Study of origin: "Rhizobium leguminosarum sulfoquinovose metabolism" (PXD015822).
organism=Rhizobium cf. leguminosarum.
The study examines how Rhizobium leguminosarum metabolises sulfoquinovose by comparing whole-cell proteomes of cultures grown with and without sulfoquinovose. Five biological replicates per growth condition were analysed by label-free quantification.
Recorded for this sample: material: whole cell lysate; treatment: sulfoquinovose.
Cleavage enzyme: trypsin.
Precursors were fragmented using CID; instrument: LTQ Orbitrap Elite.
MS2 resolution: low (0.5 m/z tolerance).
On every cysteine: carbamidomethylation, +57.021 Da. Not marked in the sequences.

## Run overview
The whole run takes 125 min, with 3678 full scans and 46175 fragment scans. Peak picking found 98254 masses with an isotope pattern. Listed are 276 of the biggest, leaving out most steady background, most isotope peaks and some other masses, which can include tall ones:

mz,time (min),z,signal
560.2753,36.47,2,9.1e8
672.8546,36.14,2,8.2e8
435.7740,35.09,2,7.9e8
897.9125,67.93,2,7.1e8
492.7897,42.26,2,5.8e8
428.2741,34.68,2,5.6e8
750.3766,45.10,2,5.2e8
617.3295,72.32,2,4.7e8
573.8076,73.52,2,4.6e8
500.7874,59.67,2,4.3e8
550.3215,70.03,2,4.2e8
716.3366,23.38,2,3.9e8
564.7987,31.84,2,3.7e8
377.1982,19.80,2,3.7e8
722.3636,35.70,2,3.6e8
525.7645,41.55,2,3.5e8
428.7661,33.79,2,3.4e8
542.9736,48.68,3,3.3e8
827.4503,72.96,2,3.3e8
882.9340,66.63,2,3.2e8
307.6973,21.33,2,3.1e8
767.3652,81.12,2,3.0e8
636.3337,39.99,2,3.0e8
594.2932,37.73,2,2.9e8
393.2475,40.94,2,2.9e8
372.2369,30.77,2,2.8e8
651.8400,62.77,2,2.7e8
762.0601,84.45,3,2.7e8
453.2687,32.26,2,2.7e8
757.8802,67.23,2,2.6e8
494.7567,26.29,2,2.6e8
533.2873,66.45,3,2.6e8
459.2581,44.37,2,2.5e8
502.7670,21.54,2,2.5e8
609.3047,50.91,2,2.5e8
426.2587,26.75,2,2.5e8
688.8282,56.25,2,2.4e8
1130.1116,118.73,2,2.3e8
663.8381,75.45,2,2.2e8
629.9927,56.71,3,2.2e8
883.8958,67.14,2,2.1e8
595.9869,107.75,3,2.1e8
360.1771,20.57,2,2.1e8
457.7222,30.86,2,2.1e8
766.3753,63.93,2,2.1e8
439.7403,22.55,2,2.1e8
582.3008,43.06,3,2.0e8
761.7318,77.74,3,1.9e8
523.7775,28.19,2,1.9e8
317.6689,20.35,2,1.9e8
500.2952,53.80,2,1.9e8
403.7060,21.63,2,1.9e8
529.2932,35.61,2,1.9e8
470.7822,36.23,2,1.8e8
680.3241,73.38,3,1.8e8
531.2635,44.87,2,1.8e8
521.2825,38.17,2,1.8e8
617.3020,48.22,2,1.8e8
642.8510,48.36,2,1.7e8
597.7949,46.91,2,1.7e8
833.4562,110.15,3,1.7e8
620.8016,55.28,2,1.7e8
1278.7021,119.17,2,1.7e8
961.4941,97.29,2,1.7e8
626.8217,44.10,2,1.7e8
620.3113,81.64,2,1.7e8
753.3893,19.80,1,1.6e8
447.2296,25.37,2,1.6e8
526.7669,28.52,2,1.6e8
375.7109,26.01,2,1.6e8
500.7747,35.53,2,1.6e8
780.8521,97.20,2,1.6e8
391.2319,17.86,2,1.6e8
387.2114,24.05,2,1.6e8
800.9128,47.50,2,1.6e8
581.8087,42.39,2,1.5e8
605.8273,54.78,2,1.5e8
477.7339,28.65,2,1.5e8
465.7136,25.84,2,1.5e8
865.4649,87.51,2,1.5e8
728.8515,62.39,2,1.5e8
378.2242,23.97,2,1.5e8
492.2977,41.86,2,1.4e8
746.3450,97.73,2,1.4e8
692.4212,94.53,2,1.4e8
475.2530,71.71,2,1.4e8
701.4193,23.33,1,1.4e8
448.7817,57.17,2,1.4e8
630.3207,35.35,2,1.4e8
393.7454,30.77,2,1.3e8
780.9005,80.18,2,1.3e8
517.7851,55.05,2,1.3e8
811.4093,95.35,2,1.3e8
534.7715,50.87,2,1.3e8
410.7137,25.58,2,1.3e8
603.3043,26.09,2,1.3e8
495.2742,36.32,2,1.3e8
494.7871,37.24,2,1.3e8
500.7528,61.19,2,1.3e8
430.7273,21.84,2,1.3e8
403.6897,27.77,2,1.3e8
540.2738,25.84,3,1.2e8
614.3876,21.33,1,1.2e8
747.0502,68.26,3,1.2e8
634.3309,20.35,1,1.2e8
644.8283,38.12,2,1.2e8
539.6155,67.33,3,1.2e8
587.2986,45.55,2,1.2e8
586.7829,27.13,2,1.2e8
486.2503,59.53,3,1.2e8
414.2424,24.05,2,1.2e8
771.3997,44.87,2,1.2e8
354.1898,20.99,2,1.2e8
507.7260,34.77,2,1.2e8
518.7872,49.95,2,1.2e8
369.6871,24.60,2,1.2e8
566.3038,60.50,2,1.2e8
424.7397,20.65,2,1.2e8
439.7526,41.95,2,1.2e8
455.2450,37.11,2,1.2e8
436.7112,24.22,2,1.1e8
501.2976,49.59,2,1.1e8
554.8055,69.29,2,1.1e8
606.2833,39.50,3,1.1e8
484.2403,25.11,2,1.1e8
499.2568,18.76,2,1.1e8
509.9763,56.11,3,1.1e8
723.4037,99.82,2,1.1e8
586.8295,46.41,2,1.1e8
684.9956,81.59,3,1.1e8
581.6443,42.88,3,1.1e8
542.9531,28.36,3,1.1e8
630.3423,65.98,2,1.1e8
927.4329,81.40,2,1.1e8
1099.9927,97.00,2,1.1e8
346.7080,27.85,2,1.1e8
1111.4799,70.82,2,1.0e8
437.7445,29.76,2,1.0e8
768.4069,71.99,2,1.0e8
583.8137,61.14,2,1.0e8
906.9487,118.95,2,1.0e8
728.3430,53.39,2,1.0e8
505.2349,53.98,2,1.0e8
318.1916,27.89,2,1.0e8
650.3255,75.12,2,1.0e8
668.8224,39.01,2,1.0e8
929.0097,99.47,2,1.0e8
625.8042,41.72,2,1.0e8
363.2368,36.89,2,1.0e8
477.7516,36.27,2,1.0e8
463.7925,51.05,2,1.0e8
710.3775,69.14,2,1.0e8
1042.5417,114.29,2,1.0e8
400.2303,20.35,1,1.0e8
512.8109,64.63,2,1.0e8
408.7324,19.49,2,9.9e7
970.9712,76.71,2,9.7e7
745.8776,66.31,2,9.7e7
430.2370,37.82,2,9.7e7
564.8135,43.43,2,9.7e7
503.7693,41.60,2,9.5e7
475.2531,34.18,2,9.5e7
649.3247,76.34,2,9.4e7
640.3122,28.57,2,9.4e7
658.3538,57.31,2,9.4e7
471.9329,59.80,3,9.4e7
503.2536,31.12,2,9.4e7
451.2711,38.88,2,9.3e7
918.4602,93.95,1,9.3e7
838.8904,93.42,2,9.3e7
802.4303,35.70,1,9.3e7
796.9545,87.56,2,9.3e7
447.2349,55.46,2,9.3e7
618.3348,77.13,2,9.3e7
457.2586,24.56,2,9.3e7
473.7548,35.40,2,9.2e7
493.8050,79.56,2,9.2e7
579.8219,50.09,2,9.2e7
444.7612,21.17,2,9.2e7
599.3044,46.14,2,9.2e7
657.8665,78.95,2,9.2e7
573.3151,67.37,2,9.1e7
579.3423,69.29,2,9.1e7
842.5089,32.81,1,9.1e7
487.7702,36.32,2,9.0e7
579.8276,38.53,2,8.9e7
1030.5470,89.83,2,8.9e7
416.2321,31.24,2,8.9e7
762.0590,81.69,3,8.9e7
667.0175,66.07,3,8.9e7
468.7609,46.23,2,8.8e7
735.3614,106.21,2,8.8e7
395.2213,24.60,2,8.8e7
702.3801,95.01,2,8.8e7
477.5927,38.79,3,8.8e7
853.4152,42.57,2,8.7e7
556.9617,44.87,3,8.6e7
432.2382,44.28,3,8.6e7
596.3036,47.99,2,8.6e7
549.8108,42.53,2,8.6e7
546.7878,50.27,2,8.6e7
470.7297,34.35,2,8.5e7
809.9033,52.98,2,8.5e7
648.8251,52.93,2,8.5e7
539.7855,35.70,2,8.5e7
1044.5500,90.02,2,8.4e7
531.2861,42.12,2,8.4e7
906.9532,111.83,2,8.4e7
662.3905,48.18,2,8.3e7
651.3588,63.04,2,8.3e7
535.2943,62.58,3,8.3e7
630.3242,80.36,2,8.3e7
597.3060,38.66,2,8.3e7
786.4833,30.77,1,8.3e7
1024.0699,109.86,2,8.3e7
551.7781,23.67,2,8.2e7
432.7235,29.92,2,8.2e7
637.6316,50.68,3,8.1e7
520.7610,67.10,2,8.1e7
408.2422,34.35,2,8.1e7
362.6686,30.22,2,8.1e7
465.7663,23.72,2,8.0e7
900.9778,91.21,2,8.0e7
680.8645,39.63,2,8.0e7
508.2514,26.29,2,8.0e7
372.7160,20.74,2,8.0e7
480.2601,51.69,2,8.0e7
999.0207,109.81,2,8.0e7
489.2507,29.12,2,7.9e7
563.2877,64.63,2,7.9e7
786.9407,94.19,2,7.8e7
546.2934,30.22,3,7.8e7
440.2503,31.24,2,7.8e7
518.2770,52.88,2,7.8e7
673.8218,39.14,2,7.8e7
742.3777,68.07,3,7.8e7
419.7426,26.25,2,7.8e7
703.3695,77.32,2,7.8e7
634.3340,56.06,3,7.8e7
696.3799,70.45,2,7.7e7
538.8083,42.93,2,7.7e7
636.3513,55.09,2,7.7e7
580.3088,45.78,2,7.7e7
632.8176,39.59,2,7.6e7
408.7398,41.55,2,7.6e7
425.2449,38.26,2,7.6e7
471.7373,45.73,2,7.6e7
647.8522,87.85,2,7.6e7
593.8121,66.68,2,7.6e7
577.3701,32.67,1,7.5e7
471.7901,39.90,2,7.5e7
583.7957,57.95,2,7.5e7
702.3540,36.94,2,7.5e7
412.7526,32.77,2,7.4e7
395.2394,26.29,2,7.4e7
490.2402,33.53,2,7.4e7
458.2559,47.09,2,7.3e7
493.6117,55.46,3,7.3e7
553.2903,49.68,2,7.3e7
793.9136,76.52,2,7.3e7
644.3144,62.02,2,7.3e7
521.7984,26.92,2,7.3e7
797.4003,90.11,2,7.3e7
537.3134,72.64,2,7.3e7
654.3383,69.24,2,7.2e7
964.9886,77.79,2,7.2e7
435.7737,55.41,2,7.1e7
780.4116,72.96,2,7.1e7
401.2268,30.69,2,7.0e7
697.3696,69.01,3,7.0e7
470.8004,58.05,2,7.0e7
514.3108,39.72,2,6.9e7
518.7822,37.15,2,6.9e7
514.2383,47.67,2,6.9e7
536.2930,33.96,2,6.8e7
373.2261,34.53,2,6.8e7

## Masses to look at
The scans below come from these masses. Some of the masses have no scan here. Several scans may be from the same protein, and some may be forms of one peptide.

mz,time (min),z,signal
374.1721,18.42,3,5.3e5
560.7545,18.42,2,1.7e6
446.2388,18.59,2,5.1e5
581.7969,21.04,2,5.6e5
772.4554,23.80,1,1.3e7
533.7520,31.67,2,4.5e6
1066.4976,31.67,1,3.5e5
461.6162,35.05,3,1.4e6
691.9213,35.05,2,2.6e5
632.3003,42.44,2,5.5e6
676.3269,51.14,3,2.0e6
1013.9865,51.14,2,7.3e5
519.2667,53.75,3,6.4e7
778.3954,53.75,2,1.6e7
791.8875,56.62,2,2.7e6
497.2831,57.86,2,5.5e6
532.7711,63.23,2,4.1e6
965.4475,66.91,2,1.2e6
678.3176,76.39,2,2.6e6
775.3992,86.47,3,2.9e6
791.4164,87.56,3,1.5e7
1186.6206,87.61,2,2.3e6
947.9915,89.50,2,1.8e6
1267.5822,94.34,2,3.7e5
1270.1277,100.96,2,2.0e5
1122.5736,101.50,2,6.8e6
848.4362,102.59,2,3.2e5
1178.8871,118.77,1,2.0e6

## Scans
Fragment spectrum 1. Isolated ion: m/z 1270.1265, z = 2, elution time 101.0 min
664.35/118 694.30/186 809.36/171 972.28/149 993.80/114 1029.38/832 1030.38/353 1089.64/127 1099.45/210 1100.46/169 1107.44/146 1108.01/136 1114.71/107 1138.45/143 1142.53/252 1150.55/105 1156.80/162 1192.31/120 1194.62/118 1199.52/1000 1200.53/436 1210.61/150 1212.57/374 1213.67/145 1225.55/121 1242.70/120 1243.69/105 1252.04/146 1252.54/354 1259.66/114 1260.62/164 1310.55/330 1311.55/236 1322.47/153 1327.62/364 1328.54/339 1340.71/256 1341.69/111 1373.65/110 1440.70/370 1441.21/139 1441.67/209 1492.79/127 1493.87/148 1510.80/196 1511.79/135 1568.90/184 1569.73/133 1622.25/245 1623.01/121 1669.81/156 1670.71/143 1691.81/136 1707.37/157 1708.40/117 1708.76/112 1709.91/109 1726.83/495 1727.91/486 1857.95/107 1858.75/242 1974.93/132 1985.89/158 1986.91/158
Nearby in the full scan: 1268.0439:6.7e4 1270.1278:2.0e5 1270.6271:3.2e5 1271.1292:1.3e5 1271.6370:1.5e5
Peak identities: [(1199.52, "y10"), (1029.38, "y8"), (1726.83, "y15"), (1727.91, "y15 isotope"), (1200.53, "y10 isotope"), (1212.57, "b12"), (1440.70, "y12"), (1327.62, "y11"), (1030.38, "y8 isotope"), (1328.54, "y11 isotope"), (1310.55, "y11-NH3"), (1340.71, "b13"), (1142.53, "y9"), (1311.55, "y11-NH3 isotope"), (1099.45, "b11"), (1510.80, "b15"), (694.30, "y5"), (809.36, "y6"), (1100.46, "b11 isotope"), (1986.91, "y18 isotope"), (1985.89, "y18"), (1669.81, "y14"), (972.28, "y7"), (1493.87, "b15-NH3"), (1107.44, "y20++"), (1213.67, "b12 isotope"), (1670.71, "y14 isotope"), (1511.79, "b15 isotope"), (1974.93, "b19"), (1492.79, "b15-H2O"), (664.35, "b7-H2O"), (1194.62, "b12-H2O"), (1708.76, "y15-H2O"), (1341.69, "b13 isotope"), (1709.91, "y15-H2O isotope"), (1857.95, "y16")]
Possible sequences:
- ILVLDGAMGTQIQGLGYDEDQFR (prob. 0.99)
Source protein: Methionine synthase (metH, A0A7Y2R5W2, Rhizobium laguerreae)

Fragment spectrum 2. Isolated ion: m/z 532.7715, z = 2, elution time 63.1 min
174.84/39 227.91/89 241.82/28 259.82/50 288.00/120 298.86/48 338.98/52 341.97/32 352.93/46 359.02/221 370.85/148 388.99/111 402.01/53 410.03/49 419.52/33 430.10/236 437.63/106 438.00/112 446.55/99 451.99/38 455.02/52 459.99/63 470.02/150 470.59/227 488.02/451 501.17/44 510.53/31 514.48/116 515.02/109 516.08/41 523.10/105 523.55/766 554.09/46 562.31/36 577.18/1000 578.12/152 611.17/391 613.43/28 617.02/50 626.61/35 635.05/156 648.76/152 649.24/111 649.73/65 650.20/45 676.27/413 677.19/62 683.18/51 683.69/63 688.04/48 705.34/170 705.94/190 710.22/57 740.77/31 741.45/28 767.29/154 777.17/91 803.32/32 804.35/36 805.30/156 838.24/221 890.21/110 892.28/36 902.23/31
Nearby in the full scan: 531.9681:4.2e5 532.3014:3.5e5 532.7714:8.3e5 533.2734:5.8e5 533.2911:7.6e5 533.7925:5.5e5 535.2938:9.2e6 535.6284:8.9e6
Peak identities: [(577.18, "y5"), (523.55, "prec-H2O++"), (488.02, "b5"), (676.27, "y6"), (430.10, "y4"), (359.02, "y3"), (805.30, "y7"), (635.05, "b6"), (578.12, "y5 isotope"), (470.02, "b5-H2O"), (288.00, "y2"), (388.99, "b4"), (890.21, "b9"), (437.63, "y8-H2O++"), (446.55, "y8++"), (777.17, "b8"), (677.19, "y6 isotope"), (617.02, "b6-H2O"), (259.82, "b3"), (688.04, "b7-H2O"), (174.84, "y1"), (892.28, "y8"), (341.97, "y3-NH3"), (241.82, "b3-H2O")]
Possible sequences:
- DGSEVFAALR (prob. 0.99)
Source protein: Methionine synthase (metH, A0A7Y2R5W2, Rhizobium laguerreae)

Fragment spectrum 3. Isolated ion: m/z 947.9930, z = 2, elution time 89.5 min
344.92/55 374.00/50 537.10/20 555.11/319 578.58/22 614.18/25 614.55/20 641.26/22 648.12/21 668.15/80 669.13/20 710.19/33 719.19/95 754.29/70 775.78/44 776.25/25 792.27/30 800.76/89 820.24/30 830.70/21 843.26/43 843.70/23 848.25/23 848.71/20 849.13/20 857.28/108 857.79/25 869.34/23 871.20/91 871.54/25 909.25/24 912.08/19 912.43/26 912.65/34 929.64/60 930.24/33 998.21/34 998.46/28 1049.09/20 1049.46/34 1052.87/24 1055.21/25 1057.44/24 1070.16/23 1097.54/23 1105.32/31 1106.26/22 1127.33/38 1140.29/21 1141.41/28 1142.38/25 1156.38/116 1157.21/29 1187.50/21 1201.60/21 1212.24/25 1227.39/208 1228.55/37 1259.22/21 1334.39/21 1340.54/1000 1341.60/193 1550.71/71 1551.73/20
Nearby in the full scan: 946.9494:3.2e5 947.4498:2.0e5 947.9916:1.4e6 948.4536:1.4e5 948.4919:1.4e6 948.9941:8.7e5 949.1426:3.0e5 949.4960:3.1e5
Peak identities: [(1340.54, "b13"), (555.11, "y4"), (1227.39, "b12"), (1341.60, "b13 isotope"), (1156.38, "b11"), (857.28, "b16++"), (719.19, "b14++"), (668.15, "y5"), (1550.71, "b15"), (754.29, "b7"), (344.92, "y2"), (1228.55, "b12 isotope"), (998.21, "b9"), (792.27, "y7-H2O"), (1157.21, "b11 isotope"), (1141.41, "y10"), (1142.38, "y10 isotope"), (869.34, "b8"), (641.26, "b6"), (669.13, "y5 isotope"), (1551.73, "b15 isotope"), (537.10, "y4-H2O")]
Possible sequences:
- KAEQLALDESAALPIYY (prob. 0.99)
Source protein: Peptide ABC transporter substrate-binding protein (GR204_08155, A0A6P0B459, Rhizobium leguminosarum)

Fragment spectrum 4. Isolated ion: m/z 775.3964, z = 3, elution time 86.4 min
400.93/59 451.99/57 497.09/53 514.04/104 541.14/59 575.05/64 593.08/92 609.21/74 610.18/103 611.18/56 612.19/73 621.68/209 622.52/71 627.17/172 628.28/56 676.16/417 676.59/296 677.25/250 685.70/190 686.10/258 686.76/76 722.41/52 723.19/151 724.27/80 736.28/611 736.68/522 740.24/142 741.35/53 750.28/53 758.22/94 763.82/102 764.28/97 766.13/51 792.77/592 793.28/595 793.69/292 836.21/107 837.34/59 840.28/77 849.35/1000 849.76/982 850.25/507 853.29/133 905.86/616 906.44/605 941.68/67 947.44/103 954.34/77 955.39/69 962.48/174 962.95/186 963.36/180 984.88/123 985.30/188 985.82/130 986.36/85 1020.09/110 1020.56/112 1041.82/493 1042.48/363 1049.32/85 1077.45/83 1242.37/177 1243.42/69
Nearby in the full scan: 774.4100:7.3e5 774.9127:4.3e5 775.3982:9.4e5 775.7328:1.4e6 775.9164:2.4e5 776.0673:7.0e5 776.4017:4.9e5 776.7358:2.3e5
Peak identities: [(849.35, "y14++"), (905.86, "y15++"), (736.28, "y12++"), (793.28, "y13++"), (686.10, "y11++"), (621.68, "y10++"), (962.95, "y16++"), (627.17, "b6"), (740.24, "b7 or b14++"), (853.29, "b8"), (1020.09, "y17++"), (514.04, "b5"), (610.18, "b6-NH3"), (1077.45, "y18++"), (609.21, "b6-H2O"), (628.28, "b6 isotope"), (722.41, "b7-H2O")]
Possible sequences:
- GNNDLLILTQPDAIEEIHYR (prob. 0.90)
Source protein: Methionine synthase (metH, A0A7Y2R5W2, Rhizobium laguerreae)

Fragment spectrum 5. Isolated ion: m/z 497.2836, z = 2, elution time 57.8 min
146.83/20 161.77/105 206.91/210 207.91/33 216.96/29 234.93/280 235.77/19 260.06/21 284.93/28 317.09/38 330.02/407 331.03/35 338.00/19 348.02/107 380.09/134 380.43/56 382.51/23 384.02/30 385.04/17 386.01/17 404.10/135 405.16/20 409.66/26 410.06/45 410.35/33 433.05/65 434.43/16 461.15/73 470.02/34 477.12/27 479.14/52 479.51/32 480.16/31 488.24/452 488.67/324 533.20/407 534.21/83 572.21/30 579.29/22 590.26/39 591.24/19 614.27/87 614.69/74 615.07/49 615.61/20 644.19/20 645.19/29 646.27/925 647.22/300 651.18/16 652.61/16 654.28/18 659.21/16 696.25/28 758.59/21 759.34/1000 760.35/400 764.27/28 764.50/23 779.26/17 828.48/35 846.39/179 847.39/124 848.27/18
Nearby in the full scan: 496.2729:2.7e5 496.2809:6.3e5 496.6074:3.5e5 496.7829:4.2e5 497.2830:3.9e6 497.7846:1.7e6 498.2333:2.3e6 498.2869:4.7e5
Peak identities: [(759.34, "y7"), (646.27, "y6"), (488.24, "prec-H2O++"), (330.02, "b3-H2O"), (533.20, "y5"), (760.35, "y7 isotope"), (647.22, "y6 isotope"), (234.93, "b2"), (206.91, "a2"), (846.39, "y8"), (404.10, "y4"), (380.09, "y7++"), (847.39, "b8"), (348.02, "b3"), (534.21, "y5 isotope"), (461.15, "b4"), (590.26, "b5"), (317.09, "y3"), (572.21, "b5-H2O"), (216.96, "b2-H2O"), (260.06, "y2"), (405.16, "y4 isotope"), (591.24, "b5 isotope"), (848.27, "b8 isotope")]
Possible sequences:
- FSIIESGLK (prob. 0.99)
Source protein: Methionine synthase (metH, A0A7Y2R5W2, Rhizobium laguerreae)

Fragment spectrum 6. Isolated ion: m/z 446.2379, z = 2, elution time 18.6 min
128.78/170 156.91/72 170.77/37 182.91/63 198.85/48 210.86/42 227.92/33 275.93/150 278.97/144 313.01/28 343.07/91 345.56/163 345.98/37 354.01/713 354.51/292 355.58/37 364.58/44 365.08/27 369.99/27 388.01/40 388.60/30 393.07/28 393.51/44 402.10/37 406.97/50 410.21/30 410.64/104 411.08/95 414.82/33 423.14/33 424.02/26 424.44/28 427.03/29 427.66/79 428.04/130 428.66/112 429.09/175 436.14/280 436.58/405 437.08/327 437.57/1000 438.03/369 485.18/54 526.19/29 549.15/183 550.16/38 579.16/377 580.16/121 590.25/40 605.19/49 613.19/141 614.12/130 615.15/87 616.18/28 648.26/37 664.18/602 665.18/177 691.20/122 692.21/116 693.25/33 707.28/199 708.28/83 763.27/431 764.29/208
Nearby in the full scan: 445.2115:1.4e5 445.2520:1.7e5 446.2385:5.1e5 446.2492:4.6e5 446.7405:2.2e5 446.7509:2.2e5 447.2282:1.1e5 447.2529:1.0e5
Peak identities: [(437.57, "prec-H2O++"), (664.18, "y5"), (763.27, "y6"), (436.14, "y3"), (764.29, "y6 isotope"), (549.15, "y4"), (665.18, "y5 isotope"), (275.93, "y2"), (343.07, "b3"), (156.91, "y1-H2O"), (550.16, "y4 isotope"), (616.18, "b5")]
Possible sequences:
- KVDICTR (prob. 0.95)
Source protein: Methionine synthase (metH, A0A7Y2R5W2, Rhizobium laguerreae)

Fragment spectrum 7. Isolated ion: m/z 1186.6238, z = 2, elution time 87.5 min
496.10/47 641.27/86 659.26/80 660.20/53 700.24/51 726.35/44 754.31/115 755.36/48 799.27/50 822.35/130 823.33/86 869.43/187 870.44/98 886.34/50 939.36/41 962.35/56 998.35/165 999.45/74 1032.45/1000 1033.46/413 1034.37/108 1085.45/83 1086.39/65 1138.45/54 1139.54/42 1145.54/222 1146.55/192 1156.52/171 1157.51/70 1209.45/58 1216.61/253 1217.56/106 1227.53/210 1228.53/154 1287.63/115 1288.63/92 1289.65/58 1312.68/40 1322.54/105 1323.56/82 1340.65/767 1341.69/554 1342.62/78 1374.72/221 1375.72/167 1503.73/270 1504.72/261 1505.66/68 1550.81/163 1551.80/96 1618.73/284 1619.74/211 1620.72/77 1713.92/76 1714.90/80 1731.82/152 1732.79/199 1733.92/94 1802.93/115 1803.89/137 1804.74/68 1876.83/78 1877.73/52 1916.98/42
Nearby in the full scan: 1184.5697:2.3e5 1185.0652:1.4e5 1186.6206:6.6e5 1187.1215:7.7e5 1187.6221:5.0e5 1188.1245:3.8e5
Compared with scan 3, the neutral mass is about 477.26 Da heavier. Shared peaks include scan 3's b6, b7, b8, b9, b11, b12, b13 and b15. Moved by the same mass: that scan's y2 to 822.35 (y6 here), y4 to 1032.45 (y8 here), y5 to 1145.54 (y9 here), y10 to 1618.73 (y14 here).
Peak identities: [(1032.45, "y8"), (1340.65, "b13"), (1341.69, "b13 isotope"), (1033.46, "y8 isotope"), (1618.73, "y14"), (1503.73, "y13"), (1504.72, "y13 isotope"), (1216.61, "y10"), (1145.54, "y9"), (1374.72, "y12"), (1619.74, "y14 isotope"), (1227.53, "b12"), (1732.79, "y15 isotope"), (1146.55, "y9 isotope"), (869.43, "b8"), (1156.52, "b11"), (1375.72, "y12 isotope"), (998.35, "b9"), (1550.81, "b15"), (1228.53, "b12 isotope"), (1731.82, "y15"), (1803.89, "y16 isotope"), (822.35, "y6"), (754.31, "b7"), (1287.63, "y11"), (1802.93, "y16"), (1217.56, "y10 isotope"), (1322.54, "b13-H2O"), (870.44, "b8 isotope"), (1551.80, "b15 isotope"), (1288.63, "y11 isotope"), (823.33, "y6 isotope"), (641.27, "b6"), (1085.45, "b10"), (1323.56, "b13-H2O isotope"), (659.26, "y5"), (1876.83, "b17"), (1713.92, "b16"), (999.45, "b9 isotope"), (1157.51, "b11 isotope"), (1086.39, "b10 isotope"), (1209.45, "b12-H2O"), (1138.45, "b11-H2O"), (1877.73, "b17 isotope"), (755.36, "b7 isotope"), (496.10, "y4"), (726.35, "a7"), (1312.68, "a13")]
Possible sequences:
- KAEQLALDESAALPIYYYVSK (prob. 0.99)
Source protein: Peptide ABC transporter substrate-binding protein (GR204_08155, A0A6P0B459, Rhizobium leguminosarum)

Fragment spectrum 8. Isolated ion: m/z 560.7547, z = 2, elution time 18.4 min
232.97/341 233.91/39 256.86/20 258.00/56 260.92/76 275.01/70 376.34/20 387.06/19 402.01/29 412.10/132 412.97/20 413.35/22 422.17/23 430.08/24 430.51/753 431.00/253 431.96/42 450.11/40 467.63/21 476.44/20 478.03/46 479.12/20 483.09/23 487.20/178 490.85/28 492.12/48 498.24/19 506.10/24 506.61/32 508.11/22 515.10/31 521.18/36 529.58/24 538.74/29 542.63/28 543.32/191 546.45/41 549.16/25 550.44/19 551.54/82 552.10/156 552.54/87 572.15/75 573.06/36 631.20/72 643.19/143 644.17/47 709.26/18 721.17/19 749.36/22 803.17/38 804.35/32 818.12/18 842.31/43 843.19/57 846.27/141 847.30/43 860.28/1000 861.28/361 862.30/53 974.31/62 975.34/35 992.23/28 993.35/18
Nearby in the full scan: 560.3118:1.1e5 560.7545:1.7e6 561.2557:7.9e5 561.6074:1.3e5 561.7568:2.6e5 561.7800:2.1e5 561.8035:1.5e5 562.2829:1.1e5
Peak identities: [(860.28, "y7"), (430.51, "y7++"), (861.28, "y7 isotope"), (232.97, "a2"), (487.20, "y8++"), (643.19, "y5"), (846.27, "b7"), (412.10, "y3"), (552.54, "prec-NH3++"), (551.54, "prec-H2O++"), (572.15, "y4"), (275.01, "y2"), (974.31, "b8"), (843.19, "y7-NH3"), (258.00, "y2-NH3"), (644.17, "y5 isotope"), (478.03, "b4"), (847.30, "b7 isotope"), (450.11, "a4"), (803.17, "y6"), (521.18, "a5"), (573.06, "y4 isotope"), (975.34, "b8 isotope"), (549.16, "b5"), (412.97, "y3 isotope"), (479.12, "b4 isotope"), (709.26, "b6")]
Possible sequences:
- FIGCACHQK (prob. 0.99)
Source protein: Methionine synthase (metH, A0A7Y2R5W2, Rhizobium laguerreae)

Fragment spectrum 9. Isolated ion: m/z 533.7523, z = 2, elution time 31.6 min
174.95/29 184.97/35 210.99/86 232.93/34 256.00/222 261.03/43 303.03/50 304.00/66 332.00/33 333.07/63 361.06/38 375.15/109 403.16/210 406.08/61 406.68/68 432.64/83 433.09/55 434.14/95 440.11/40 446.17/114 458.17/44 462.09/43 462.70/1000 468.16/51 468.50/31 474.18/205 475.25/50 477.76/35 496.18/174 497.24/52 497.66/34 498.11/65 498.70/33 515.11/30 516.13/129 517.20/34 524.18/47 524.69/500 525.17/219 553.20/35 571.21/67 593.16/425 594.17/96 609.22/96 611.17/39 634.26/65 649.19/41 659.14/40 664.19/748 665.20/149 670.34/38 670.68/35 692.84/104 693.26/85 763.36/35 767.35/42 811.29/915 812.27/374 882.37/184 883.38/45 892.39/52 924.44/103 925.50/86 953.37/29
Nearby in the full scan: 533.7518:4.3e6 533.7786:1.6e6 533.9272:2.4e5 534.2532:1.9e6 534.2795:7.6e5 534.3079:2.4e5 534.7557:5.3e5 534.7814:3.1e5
Peak identities: [(462.70, "y7++"), (811.29, "y6"), (664.19, "y5"), (524.69, "prec-H2O++"), (593.16, "y4"), (812.27, "y6 isotope"), (256.00, "b3"), (403.16, "b4"), (474.18, "b5"), (665.20, "y5 isotope"), (446.17, "a5"), (375.15, "a4"), (924.44, "y7"), (594.17, "y4 isotope"), (304.00, "y2"), (634.26, "b6"), (406.08, "y6++"), (433.09, "y3"), (892.39, "b8"), (475.25, "b5 isotope"), (763.36, "b7"), (174.95, "y1")]
Possible sequences:
- AAIFACEER (prob. 0.99)
Source protein: Methionine synthase (metH, A0A7Y2R5W2, Rhizobium laguerreae)

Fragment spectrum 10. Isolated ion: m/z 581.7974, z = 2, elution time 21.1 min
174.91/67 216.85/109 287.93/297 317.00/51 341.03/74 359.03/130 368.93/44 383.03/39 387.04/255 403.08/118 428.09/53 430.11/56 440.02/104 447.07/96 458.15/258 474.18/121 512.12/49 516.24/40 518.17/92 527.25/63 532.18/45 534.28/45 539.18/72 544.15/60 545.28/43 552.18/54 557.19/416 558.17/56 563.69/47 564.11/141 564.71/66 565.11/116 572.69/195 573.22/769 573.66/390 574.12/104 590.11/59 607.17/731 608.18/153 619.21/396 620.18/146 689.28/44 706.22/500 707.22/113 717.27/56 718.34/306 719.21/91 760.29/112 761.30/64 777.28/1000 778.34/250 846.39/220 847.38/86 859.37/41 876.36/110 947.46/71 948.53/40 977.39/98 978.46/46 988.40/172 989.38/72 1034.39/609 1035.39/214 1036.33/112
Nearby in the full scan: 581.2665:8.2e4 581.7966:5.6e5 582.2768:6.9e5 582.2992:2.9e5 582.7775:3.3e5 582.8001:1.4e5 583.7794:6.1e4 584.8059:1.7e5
Peak identities: [(1034.39, "y9"), (619.21, "y5"), (573.66, "prec-NH3++"), (718.34, "y6"), (846.39, "y7"), (1035.39, "y9 isotope"), (572.69, "prec-H2O++"), (988.40, "b9"), (620.18, "y5 isotope"), (403.08, "y3"), (760.29, "b7"), (977.39, "y8"), (518.17, "y9++"), (719.21, "y6 isotope"), (847.38, "y7 isotope"), (989.38, "b9 isotope"), (174.91, "y1"), (761.30, "b7 isotope"), (527.25, "b5-NH3"), (544.15, "b5"), (428.09, "b4-NH3"), (317.00, "b3"), (978.46, "y8 isotope"), (532.18, "y4"), (859.37, "b8"), (516.24, "a5")]
Possible sequences:
- KGMQVSEVER (prob. 0.99)
Source protein: a variant or close relative of Methionine synthase (metH, A0A7Y2R5W2, Rhizobium laguerreae)

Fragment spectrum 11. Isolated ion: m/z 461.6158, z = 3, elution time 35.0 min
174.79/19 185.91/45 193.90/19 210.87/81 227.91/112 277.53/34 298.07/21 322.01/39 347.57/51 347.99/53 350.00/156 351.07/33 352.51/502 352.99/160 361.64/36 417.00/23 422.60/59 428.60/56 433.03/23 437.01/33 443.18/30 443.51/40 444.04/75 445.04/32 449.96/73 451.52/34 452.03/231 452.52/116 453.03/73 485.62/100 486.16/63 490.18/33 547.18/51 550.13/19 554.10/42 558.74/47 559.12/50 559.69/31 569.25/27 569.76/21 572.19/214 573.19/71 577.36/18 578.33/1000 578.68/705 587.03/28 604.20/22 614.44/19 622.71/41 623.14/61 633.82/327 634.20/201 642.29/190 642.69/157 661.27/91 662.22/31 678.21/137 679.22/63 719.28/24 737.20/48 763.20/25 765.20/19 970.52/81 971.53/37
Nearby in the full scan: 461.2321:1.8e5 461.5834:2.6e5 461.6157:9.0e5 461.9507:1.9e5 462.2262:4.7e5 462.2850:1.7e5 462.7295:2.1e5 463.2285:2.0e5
Peak identities: [(578.33, "y11++"), (352.51, "b7-H2O++"), (633.82, "y12-NH3++ or y12-H2O++"), (642.29, "y12++"), (227.91, "b2"), (485.62, "y9++"), (661.27, "y6"), (970.52, "y9"), (210.87, "b2-NH3"), (623.14, "b6"), (547.18, "y5"), (971.53, "y9 isotope"), (361.64, "b7++"), (662.22, "y6 isotope"), (443.18, "y4-NH3")]
Possible sequences:
- VQGKPIVNSISLK (prob. 0.99)
Source protein: Methionine synthase (metH, A0A7Y2R5W2, Rhizobium laguerreae)

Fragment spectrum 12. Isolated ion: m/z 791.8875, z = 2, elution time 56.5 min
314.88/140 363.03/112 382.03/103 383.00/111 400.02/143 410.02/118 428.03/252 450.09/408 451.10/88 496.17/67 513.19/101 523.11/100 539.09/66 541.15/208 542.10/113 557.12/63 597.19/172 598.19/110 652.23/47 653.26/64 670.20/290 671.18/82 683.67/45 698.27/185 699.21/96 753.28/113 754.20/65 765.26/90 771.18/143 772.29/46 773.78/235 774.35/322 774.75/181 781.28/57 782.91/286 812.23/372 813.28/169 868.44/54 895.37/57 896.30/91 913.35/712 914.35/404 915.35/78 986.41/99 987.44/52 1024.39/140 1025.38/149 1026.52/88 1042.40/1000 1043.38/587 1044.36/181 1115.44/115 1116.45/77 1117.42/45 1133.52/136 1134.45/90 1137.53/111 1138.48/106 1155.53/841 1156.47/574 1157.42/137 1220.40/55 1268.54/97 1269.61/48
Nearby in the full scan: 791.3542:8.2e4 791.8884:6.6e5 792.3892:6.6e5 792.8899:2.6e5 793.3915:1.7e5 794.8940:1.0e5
Peak identities: [(1042.40, "y9"), (1155.53, "y10"), (913.35, "y8"), (1043.38, "y9 isotope"), (1156.47, "y10 isotope"), (450.09, "y4"), (914.35, "y8 isotope"), (812.23, "y7"), (670.20, "b7"), (782.91, "prec-H2O++"), (428.03, "b5"), (541.15, "b6"), (698.27, "y6"), (597.19, "y5"), (813.28, "y7 isotope"), (400.02, "a5"), (771.18, "b8"), (1024.39, "y9-H2O"), (314.88, "b4"), (1133.52, "b11"), (410.02, "b5-H2O"), (1115.44, "b11-H2O"), (753.28, "b8-H2O"), (363.03, "y3"), (513.19, "a6"), (523.11, "b6-H2O"), (986.41, "b10"), (1268.54, "y11"), (699.21, "y6 isotope"), (896.30, "y8-NH3"), (1134.45, "b11 isotope"), (451.10, "y4 isotope"), (671.18, "b7 isotope"), (754.20, "b8-H2O isotope"), (653.26, "b7-NH3"), (895.37, "y8-H2O"), (1220.40, "b12"), (987.44, "b10 isotope"), (1269.61, "y11 isotope"), (652.23, "b7-H2O"), (772.29, "b8 isotope")]
Possible sequences:
- AGADILETNTFSSTR (prob. 0.99)
Source protein: Methionine synthase (metH, A0A7Y2R5W2, Rhizobium laguerreae)

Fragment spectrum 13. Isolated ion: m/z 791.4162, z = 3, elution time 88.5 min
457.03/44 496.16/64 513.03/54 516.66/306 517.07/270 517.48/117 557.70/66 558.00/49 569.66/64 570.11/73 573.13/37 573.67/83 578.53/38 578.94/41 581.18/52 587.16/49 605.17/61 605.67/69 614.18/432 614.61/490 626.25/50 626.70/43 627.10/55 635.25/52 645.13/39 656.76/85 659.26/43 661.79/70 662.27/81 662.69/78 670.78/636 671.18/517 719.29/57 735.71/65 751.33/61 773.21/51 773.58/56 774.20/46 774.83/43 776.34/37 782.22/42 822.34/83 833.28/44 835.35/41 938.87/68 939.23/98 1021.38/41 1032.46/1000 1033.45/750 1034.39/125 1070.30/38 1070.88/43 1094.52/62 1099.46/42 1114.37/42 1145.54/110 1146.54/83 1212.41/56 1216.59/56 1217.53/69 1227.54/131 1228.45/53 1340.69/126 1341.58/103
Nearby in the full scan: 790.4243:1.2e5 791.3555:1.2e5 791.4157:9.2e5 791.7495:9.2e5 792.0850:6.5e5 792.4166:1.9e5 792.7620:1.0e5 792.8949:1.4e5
Same neutral mass as scan 7, in a different charge state. Shared peaks include scan 7's b12, b13, y4, y5, y6, y8, y9 and y10.
Peak identities: [(1032.46, "y8"), (1033.45, "y8 isotope"), (670.78, "b13++"), (614.61, "b12++"), (516.66, "y8++"), (1227.54, "b12"), (1340.69, "b13"), (1145.54, "y9"), (1341.58, "b13 isotope"), (939.23, "b17++"), (1146.54, "y9 isotope"), (822.34, "y6"), (573.67, "y9++"), (662.27, "b13-NH3++ or b13-H2O++"), (496.16, "y4"), (719.29, "b14++"), (1216.59, "y10"), (1228.45, "b12 isotope"), (659.26, "y5")]
Possible sequences:
- KAEQLALDESAALPIYYYVSK (prob. 0.99)
Source protein: Peptide ABC transporter substrate-binding protein (GR204_08155, A0A6P0B459, Rhizobium leguminosarum)

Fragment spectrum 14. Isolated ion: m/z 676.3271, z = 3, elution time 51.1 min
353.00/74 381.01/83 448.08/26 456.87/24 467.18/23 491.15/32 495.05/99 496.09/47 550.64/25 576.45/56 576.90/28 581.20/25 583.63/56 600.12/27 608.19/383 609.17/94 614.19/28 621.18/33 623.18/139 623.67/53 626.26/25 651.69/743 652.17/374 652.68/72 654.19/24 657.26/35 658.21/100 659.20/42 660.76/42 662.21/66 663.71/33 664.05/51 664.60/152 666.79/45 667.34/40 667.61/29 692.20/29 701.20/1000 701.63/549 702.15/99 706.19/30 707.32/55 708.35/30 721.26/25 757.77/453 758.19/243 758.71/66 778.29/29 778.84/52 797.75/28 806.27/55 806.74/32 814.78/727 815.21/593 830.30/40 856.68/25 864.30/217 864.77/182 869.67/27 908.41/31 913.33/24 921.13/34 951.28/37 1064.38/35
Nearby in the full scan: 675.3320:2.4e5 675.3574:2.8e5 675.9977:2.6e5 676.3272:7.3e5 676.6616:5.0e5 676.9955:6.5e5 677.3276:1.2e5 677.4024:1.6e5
Peak identities: [(701.20, "y13++"), (651.69, "y12++"), (814.78, "y15++"), (757.77, "y14++"), (864.30, "y16++"), (623.18, "y5 or y11++"), (381.01, "b4-H2O"), (921.13, "y17++"), (626.26, "b6")]
Possible sequences:
- EGLVNIVGGCCGSTPEHIK (prob. 0.90)
Source protein: Methionine synthase (metH, A0A7Y2R5W2, Rhizobium laguerreae) (or a close relative)

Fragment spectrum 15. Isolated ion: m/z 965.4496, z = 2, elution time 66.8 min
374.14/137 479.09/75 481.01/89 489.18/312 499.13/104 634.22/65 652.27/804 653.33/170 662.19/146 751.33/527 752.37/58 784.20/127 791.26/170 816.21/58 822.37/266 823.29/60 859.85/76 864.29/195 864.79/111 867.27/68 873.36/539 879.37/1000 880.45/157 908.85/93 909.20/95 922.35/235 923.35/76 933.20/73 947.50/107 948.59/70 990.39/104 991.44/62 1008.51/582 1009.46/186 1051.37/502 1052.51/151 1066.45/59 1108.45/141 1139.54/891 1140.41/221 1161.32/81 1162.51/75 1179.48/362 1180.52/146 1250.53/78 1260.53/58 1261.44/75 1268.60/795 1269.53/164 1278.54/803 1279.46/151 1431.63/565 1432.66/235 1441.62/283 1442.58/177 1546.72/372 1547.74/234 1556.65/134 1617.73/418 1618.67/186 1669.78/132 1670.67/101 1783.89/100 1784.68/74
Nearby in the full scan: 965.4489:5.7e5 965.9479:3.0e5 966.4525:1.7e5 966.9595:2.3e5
Peak identities: [(879.37, "y8"), (1139.54, "y10"), (652.27, "y5"), (1278.54, "b12"), (1268.60, "y11"), (1008.51, "y9"), (1431.63, "y12"), (873.36, "y15++"), (751.33, "y6"), (1051.37, "b9"), (1617.73, "y14"), (1546.72, "y13"), (1179.48, "b11"), (489.18, "y4"), (1441.62, "b13"), (822.37, "y7"), (922.35, "b8"), (1432.66, "y12 isotope"), (1547.74, "y13 isotope"), (1140.41, "y10 isotope"), (1618.67, "y14 isotope"), (1009.46, "y9 isotope"), (1442.58, "b13 isotope"), (653.33, "y5 isotope"), (791.26, "b7"), (1269.53, "y11 isotope"), (880.45, "y8 isotope"), (1052.51, "b9 isotope"), (1279.46, "b12 isotope"), (662.19, "b6"), (1180.52, "b11 isotope"), (1108.45, "b10"), (374.14, "y3"), (1556.65, "b14"), (1669.78, "b15"), (499.13, "b5"), (990.39, "y9-H2O"), (1670.67, "b15 isotope"), (1783.89, "b16"), (909.20, "y16++"), (923.35, "b8 isotope"), (1261.44, "b12-NH3"), (823.29, "y7 isotope"), (1260.53, "b12-H2O"), (752.37, "y6 isotope")]
Possible sequences:
- IAQADYEMEGAVYDLNK (prob. 0.99)
Source protein: Methionine synthase (metH, A0A7Y2R5W2, Rhizobium laguerreae)

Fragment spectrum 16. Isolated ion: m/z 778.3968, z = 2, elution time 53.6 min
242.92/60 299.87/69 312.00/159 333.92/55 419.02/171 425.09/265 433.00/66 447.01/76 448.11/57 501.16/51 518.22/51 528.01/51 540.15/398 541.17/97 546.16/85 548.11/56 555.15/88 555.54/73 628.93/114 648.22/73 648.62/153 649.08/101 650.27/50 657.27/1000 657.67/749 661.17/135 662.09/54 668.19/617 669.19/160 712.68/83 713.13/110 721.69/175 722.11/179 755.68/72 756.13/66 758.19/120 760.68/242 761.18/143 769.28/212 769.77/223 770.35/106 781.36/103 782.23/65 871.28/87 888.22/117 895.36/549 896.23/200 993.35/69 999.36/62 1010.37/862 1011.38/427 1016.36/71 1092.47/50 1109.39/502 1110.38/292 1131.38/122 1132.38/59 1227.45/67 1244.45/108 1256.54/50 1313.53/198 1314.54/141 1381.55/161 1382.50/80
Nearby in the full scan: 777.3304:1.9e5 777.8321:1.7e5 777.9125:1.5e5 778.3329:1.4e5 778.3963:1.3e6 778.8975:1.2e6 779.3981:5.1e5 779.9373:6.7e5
Peak identities: [(657.27, "y11++"), (1010.37, "y8"), (668.19, "y5"), (895.36, "y7"), (1109.39, "y9"), (1011.38, "y8 isotope"), (540.15, "y4"), (1110.38, "y9 isotope"), (425.09, "y3"), (769.28, "prec-H2O++"), (896.23, "y7 isotope"), (1313.53, "y11"), (721.69, "y12++"), (419.02, "a4"), (1381.55, "b12"), (669.19, "y5 isotope"), (312.00, "y2"), (1314.54, "y11 isotope"), (661.17, "b6"), (1131.38, "b10"), (758.19, "b7-NH3"), (888.22, "b8"), (628.93, "y10++"), (1244.45, "b11"), (781.36, "y6"), (541.17, "y4 isotope"), (555.15, "y9++"), (871.28, "b8-NH3"), (546.16, "b5"), (712.68, "y12-H2O++"), (1382.50, "b12 isotope"), (447.01, "b4"), (648.22, "y11-H2O++"), (1016.36, "b9"), (993.35, "y8-NH3"), (1227.45, "b11-NH3"), (782.23, "y6 isotope"), (999.36, "b9-NH3"), (242.92, "b2"), (1132.38, "b10 isotope"), (662.09, "b6 isotope"), (518.22, "a5"), (528.01, "b5-H2O"), (1256.54, "y10"), (1092.47, "y9-NH3")]
Possible sequences:
- IEGFVDNIQDIHR (prob. 0.99)
Source protein: Peptide ABC transporter substrate-binding protein (GR204_08155, A0A6P0B459, Rhizobium leguminosarum)

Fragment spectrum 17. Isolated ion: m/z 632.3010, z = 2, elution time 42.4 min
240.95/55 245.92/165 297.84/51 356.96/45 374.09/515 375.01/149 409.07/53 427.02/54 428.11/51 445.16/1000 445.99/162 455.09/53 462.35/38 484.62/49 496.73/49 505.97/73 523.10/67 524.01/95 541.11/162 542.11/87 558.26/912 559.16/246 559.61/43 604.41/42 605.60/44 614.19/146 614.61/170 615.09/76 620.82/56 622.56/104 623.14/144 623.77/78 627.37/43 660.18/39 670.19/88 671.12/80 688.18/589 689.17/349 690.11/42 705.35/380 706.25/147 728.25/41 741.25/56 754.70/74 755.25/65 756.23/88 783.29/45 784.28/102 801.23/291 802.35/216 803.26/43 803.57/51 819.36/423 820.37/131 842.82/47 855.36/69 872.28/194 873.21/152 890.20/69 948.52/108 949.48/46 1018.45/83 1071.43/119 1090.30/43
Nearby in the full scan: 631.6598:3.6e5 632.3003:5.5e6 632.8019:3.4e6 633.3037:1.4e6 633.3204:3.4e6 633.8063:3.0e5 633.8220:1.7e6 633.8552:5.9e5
Peak identities: [(445.16, "y4"), (558.26, "y5"), (688.18, "b6-H2O"), (374.09, "y3"), (819.36, "y7"), (705.35, "y6"), (801.23, "b7-H2O"), (872.28, "b8-H2O"), (541.11, "b5-H2O"), (445.99, "y4 isotope"), (375.01, "y3 isotope"), (706.25, "b6"), (623.14, "prec-H2O++"), (820.37, "y7 isotope"), (1071.43, "b10-H2O"), (948.52, "y8"), (1018.45, "b9"), (890.20, "b8"), (427.02, "b4-H2O"), (949.48, "y8 isotope")]
Possible sequences:
- EGEENFLAQAR (prob. 0.99)
Source protein: Methionine synthase (metH, A0A7Y2R5W2, Rhizobium laguerreae)

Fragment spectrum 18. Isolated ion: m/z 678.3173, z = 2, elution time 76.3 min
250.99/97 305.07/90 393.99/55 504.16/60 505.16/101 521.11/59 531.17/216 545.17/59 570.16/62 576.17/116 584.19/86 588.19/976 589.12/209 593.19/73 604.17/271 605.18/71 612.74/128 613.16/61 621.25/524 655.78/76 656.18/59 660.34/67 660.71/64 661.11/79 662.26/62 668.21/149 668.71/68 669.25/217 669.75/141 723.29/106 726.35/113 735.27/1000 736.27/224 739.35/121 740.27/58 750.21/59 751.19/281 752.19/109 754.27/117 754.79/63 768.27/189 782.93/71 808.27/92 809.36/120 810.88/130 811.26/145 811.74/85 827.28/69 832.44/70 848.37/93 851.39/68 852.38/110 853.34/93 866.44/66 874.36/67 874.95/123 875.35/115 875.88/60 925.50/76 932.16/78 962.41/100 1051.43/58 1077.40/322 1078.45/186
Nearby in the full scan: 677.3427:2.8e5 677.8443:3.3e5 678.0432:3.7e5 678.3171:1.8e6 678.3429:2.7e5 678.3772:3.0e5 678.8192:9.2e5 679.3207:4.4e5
Peak identities: [(735.27, "y7"), (588.19, "y6"), (621.25, "b5"), (1077.40, "y10"), (751.19, "b6-NH3"), (604.17, "b5-NH3"), (736.27, "y7 isotope"), (669.25, "prec-H2O++"), (531.17, "y5"), (589.12, "y6 isotope"), (768.27, "b6"), (1078.45, "y10 isotope"), (612.74, "y11++"), (752.19, "b6-NH3 isotope"), (962.41, "y9"), (250.99, "a2"), (848.37, "y8"), (808.27, "b7-NH3"), (305.07, "y3"), (593.19, "a5"), (605.18, "b5-NH3 isotope"), (570.16, "y6-H2O"), (750.21, "b6-H2O"), (1051.43, "b9"), (393.99, "b3")]
Possible sequences:
- MFDNLFGPETGK (prob. 0.99)
Source protein: Methionine synthase (metH, A0A7Y2R5W2, Rhizobium laguerreae)

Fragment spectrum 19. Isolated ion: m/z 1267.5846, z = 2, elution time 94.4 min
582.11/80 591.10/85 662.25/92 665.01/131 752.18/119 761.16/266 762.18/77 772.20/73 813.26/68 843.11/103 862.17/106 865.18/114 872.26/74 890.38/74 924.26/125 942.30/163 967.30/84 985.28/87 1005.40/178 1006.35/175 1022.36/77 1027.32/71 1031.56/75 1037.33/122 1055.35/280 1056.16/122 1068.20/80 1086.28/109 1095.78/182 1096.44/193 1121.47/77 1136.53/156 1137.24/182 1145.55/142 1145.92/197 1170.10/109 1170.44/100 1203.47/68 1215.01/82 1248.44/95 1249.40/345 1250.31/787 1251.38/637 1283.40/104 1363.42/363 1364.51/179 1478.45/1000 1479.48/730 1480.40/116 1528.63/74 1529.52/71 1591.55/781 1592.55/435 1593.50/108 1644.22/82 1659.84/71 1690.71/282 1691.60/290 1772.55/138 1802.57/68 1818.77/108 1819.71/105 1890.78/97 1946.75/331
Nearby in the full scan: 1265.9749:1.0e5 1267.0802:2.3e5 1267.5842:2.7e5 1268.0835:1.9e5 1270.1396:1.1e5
Peak identities: [(1478.45, "y13"), (1250.31, "y11"), (1591.55, "y14"), (1479.48, "y13 isotope"), (1251.38, "y11 isotope"), (1592.55, "y14 isotope"), (1363.42, "y12"), (1946.75, "y18"), (1691.60, "y15 isotope"), (1690.71, "y15"), (1055.35, "b10"), (761.16, "y7"), (1095.78, "y20++"), (1364.51, "y12 isotope"), (1005.40, "y9"), (942.30, "b9"), (1136.53, "y10 or y21-H2O++"), (1145.55, "y21++"), (1772.55, "b16"), (924.26, "b9-H2O"), (1056.16, "b10 isotope"), (1037.33, "b10-H2O"), (1170.10, "b11"), (1818.77, "y16"), (1819.71, "y16 isotope"), (1283.40, "b12"), (843.11, "b8"), (591.10, "y5"), (1022.36, "y19-H2O++"), (762.18, "y7 isotope"), (1031.56, "y19++"), (1528.63, "b14"), (872.26, "y8-H2O"), (890.38, "y8"), (1529.52, "b14 isotope"), (1027.32, "a10")]
Possible sequences:
- DQVEN[Deamidated]GAQVIDINMDEGLIDSEK selected as M+1 (prob. 0.85)
- DQVENGAQ[Deamidated]VIDINMDEGLIDSEK selected as M+1 (prob. 0.05)
Source protein: Methionine synthase (metH, A0A7Y2R5W2, Rhizobium laguerreae)

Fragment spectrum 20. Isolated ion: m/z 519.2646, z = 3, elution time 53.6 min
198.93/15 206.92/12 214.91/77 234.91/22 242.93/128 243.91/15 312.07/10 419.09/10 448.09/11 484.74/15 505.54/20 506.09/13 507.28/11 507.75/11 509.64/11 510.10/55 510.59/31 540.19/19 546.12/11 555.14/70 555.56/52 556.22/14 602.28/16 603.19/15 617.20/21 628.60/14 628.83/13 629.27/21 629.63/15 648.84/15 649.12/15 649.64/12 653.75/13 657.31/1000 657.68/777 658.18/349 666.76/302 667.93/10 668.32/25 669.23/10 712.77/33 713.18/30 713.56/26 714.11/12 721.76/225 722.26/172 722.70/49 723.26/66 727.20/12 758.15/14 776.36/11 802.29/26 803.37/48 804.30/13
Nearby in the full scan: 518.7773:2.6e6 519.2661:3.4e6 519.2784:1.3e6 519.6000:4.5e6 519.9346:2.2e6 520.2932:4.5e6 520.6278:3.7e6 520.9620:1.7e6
Same neutral mass as scan 16, in a different charge state and at about the same time. Recurring here: that scan's b2, y5, y9++, y11++ and y12++.
Peak identities: [(657.31, "y11++"), (721.76, "y12++"), (242.93, "b2"), (555.14, "y9++"), (712.77, "y12-H2O++"), (668.32, "y5"), (505.54, "y8++"), (669.23, "y5 isotope")]
Possible sequences:
- IEGFVDNIQDIHR (prob. 0.99)
Source protein: Peptide ABC transporter substrate-binding protein (GR204_08155, A0A6P0B459, Rhizobium leguminosarum)

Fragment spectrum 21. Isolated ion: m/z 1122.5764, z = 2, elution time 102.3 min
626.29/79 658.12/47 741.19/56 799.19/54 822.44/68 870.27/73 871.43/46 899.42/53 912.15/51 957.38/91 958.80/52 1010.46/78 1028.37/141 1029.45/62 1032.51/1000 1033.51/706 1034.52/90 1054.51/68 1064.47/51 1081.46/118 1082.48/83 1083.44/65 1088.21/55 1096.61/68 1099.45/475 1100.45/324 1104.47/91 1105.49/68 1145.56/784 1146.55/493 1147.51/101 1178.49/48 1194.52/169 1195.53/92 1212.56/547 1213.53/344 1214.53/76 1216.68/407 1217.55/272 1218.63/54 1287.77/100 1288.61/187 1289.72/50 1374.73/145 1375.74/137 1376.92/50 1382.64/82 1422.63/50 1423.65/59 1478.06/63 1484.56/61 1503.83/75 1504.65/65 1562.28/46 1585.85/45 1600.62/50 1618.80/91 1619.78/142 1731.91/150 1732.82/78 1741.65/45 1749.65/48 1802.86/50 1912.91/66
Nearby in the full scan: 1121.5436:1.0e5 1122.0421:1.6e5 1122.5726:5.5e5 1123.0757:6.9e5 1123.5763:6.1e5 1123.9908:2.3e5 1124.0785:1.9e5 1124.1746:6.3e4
Against scan 13, this peptide measures about 128.09 Da lighter. Recurring here: that scan's y6, y8, y9 and y10. Shifted by that mass: scan 13's b12 to 1099.45 (b11 here), b13 to 1212.56 (b12 here).
Peak identities: [(1032.51, "y8"), (1145.56, "y9"), (1033.51, "y8 isotope"), (1212.56, "b12"), (1146.55, "y9 isotope"), (1099.45, "b11"), (1216.68, "y10"), (1213.53, "b12 isotope"), (1100.45, "b11 isotope"), (1217.55, "y10 isotope"), (1194.52, "b12-H2O"), (1731.91, "y15"), (1374.73, "y12"), (1028.37, "b10"), (1375.74, "y12 isotope"), (1081.46, "b11-H2O"), (1287.77, "y11"), (1618.80, "y14"), (957.38, "b9"), (626.29, "b6"), (1010.46, "b10-H2O"), (1732.82, "y15 isotope"), (1503.83, "y13"), (870.27, "b8"), (822.44, "y6"), (1504.65, "y13 isotope"), (1029.45, "b10 isotope"), (1802.86, "y16"), (1422.63, "b14"), (871.43, "b8 isotope"), (1585.85, "b15")]
Possible sequences:
- AEQLALDESAALPIYYYVSK (prob. 0.99)
Source protein: Peptide ABC transporter substrate-binding protein (GR204_08155, A0A6P0B459, Rhizobium leguminosarum)

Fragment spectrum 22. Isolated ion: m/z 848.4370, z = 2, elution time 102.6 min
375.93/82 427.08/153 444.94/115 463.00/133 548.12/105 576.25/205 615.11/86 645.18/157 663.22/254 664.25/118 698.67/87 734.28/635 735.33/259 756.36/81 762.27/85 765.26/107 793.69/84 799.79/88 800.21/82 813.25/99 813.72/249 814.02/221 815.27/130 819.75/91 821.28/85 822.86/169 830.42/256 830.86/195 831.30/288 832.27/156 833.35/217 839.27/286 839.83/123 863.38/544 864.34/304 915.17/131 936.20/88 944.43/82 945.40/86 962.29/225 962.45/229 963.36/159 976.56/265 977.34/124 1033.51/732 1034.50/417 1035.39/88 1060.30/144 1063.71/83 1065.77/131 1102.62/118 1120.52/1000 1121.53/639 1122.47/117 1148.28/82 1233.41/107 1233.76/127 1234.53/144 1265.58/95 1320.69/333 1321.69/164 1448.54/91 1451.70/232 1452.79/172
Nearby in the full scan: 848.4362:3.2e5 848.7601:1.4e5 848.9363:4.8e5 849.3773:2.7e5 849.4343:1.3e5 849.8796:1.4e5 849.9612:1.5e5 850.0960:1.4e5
Peak identities: [(1120.52, "y10"), (1033.51, "y9"), (1121.53, "y10 isotope"), (734.28, "y6"), (863.38, "y7"), (1034.50, "y9 isotope"), (1320.69, "y12"), (864.34, "y7 isotope"), (839.27, "prec-H2O++"), (976.56, "y8"), (735.33, "y6 isotope"), (663.22, "b6"), (1451.70, "y13"), (962.45, "b9"), (833.35, "b8"), (576.25, "b5"), (1452.79, "y13 isotope"), (1321.69, "y12 isotope"), (963.36, "b9 isotope"), (645.18, "b6-H2O"), (463.00, "b4"), (1233.76, "y11"), (664.25, "b6 isotope"), (1448.54, "b13"), (944.43, "b9-H2O")]
Possible sequences:
- PFMSLSGLEPFELTK (prob. 0.99)
Source protein: Methionine synthase (metH, A0A7Y2R5W2, Rhizobium laguerreae)

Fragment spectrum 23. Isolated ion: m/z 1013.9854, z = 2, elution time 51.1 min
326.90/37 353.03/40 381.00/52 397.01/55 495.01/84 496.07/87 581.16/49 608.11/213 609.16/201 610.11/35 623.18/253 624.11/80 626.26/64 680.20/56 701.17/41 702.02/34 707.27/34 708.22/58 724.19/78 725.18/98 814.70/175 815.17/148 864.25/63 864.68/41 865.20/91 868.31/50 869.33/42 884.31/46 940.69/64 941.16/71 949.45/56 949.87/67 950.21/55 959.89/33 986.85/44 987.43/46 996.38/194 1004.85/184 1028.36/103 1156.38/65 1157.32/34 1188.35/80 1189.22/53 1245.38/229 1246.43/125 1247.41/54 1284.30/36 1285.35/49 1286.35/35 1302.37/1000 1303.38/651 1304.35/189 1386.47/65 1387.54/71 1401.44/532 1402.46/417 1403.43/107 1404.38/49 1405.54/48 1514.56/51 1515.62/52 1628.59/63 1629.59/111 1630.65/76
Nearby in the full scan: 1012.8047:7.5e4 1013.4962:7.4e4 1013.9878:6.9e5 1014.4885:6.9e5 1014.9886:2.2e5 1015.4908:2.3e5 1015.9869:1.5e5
The same neutral mass as scan 14, in a different charge state and at about the same time. Recurring here: that scan's b6, y13++, y15++ and y16++.
Peak identities: [(1302.37, "y12"), (1401.44, "y13"), (1402.46, "y13 isotope"), (623.18, "y5"), (1245.38, "y11"), (608.11, "b6-H2O"), (1004.85, "prec-H2O++"), (814.70, "y15++"), (1246.43, "y11 isotope"), (1028.36, "y9"), (725.18, "b7"), (496.07, "b5-NH3"), (495.01, "b5-H2O"), (624.11, "y5 isotope"), (724.19, "y6"), (1387.54, "b14-NH3"), (1386.47, "b14-H2O"), (626.26, "b6"), (864.25, "y16++"), (1628.59, "y15"), (708.22, "b7-NH3"), (949.45, "y18++"), (397.01, "y3"), (381.00, "b4-H2O"), (1515.62, "y14 isotope"), (1514.56, "y14"), (868.31, "y8"), (701.17, "y13++"), (1284.30, "y12-H2O")]
Possible sequences:
- EGLVNIVGGCCGSTPEHIK (prob. 0.99)
Source protein: Methionine synthase (metH, A0A7Y2R5W2, Rhizobium laguerreae) (or a close relative)

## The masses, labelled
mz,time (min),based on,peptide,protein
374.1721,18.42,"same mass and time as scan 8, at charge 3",FIGCACHQK,metH
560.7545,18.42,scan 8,FIGCACHQK,metH
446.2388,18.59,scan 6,KVDICTR,metH
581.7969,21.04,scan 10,KGMQVSEVER,a variant or close relative of metH
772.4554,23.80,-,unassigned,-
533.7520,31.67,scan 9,AAIFACEER,metH
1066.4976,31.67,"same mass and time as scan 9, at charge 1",AAIFACEER,metH
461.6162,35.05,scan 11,VQGKPIVNSISLK,metH
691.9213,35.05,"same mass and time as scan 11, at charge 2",VQGKPIVNSISLK,metH
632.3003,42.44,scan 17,EGEENFLAQAR,metH
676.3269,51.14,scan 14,EGLVNIVGGCCGSTPEHIK,metH (or a close relative)
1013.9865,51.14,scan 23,EGLVNIVGGCCGSTPEHIK,metH (or a close relative)
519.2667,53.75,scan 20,IEGFVDNIQDIHR,Peptide ABC transporter substrate-binding protein (A0A6P0B459)
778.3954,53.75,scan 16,IEGFVDNIQDIHR,Peptide ABC transporter substrate-binding protein (A0A6P0B459)
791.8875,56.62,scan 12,AGADILETNTFSSTR,metH
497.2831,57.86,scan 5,FSIIESGLK,metH
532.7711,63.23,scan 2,DGSEVFAALR,metH
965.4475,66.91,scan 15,IAQADYEMEGAVYDLNK,metH
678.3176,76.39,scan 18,MFDNLFGPETGK,metH
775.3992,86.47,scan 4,GNNDLLILTQPDAIEEIHYR,metH
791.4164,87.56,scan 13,KAEQLALDESAALPIYYYVSK,Peptide ABC transporter substrate-binding protein (A0A6P0B459)
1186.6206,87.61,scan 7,KAEQLALDESAALPIYYYVSK,Peptide ABC transporter substrate-binding protein (A0A6P0B459)
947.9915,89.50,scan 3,KAEQLALDESAALPIYY,Peptide ABC transporter substrate-binding protein (A0A6P0B459)
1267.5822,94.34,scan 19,DQVEN[Deamidated]GAQVIDINMDEGLIDSEK selected as M+1,metH
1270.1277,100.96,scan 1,ILVLDGAMGTQIQGLGYDEDQFR,metH
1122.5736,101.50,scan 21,AEQLALDESAALPIYYYVSK,Peptide ABC transporter substrate-binding protein (A0A6P0B459)
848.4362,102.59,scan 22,PFMSLSGLEPFELTK,metH
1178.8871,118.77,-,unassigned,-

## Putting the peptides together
- Scans 1, 2, 4, 5, 6, 8, 9, 10, 11, 12, 14, 15, 17, 18, 19, 22 and 23: 16 peptides of Methionine synthase (metH, A0A7Y2R5W2, Rhizobium laguerreae) or of its close relatives.
- Scans 3, 7, 13, 16, 20 and 21: 4 peptides of Peptide ABC transporter substrate-binding protein (GR204_08155, A0A6P0B459, Rhizobium leguminosarum). These scans cover residues 479-499 and 506-518 of its 526 residues.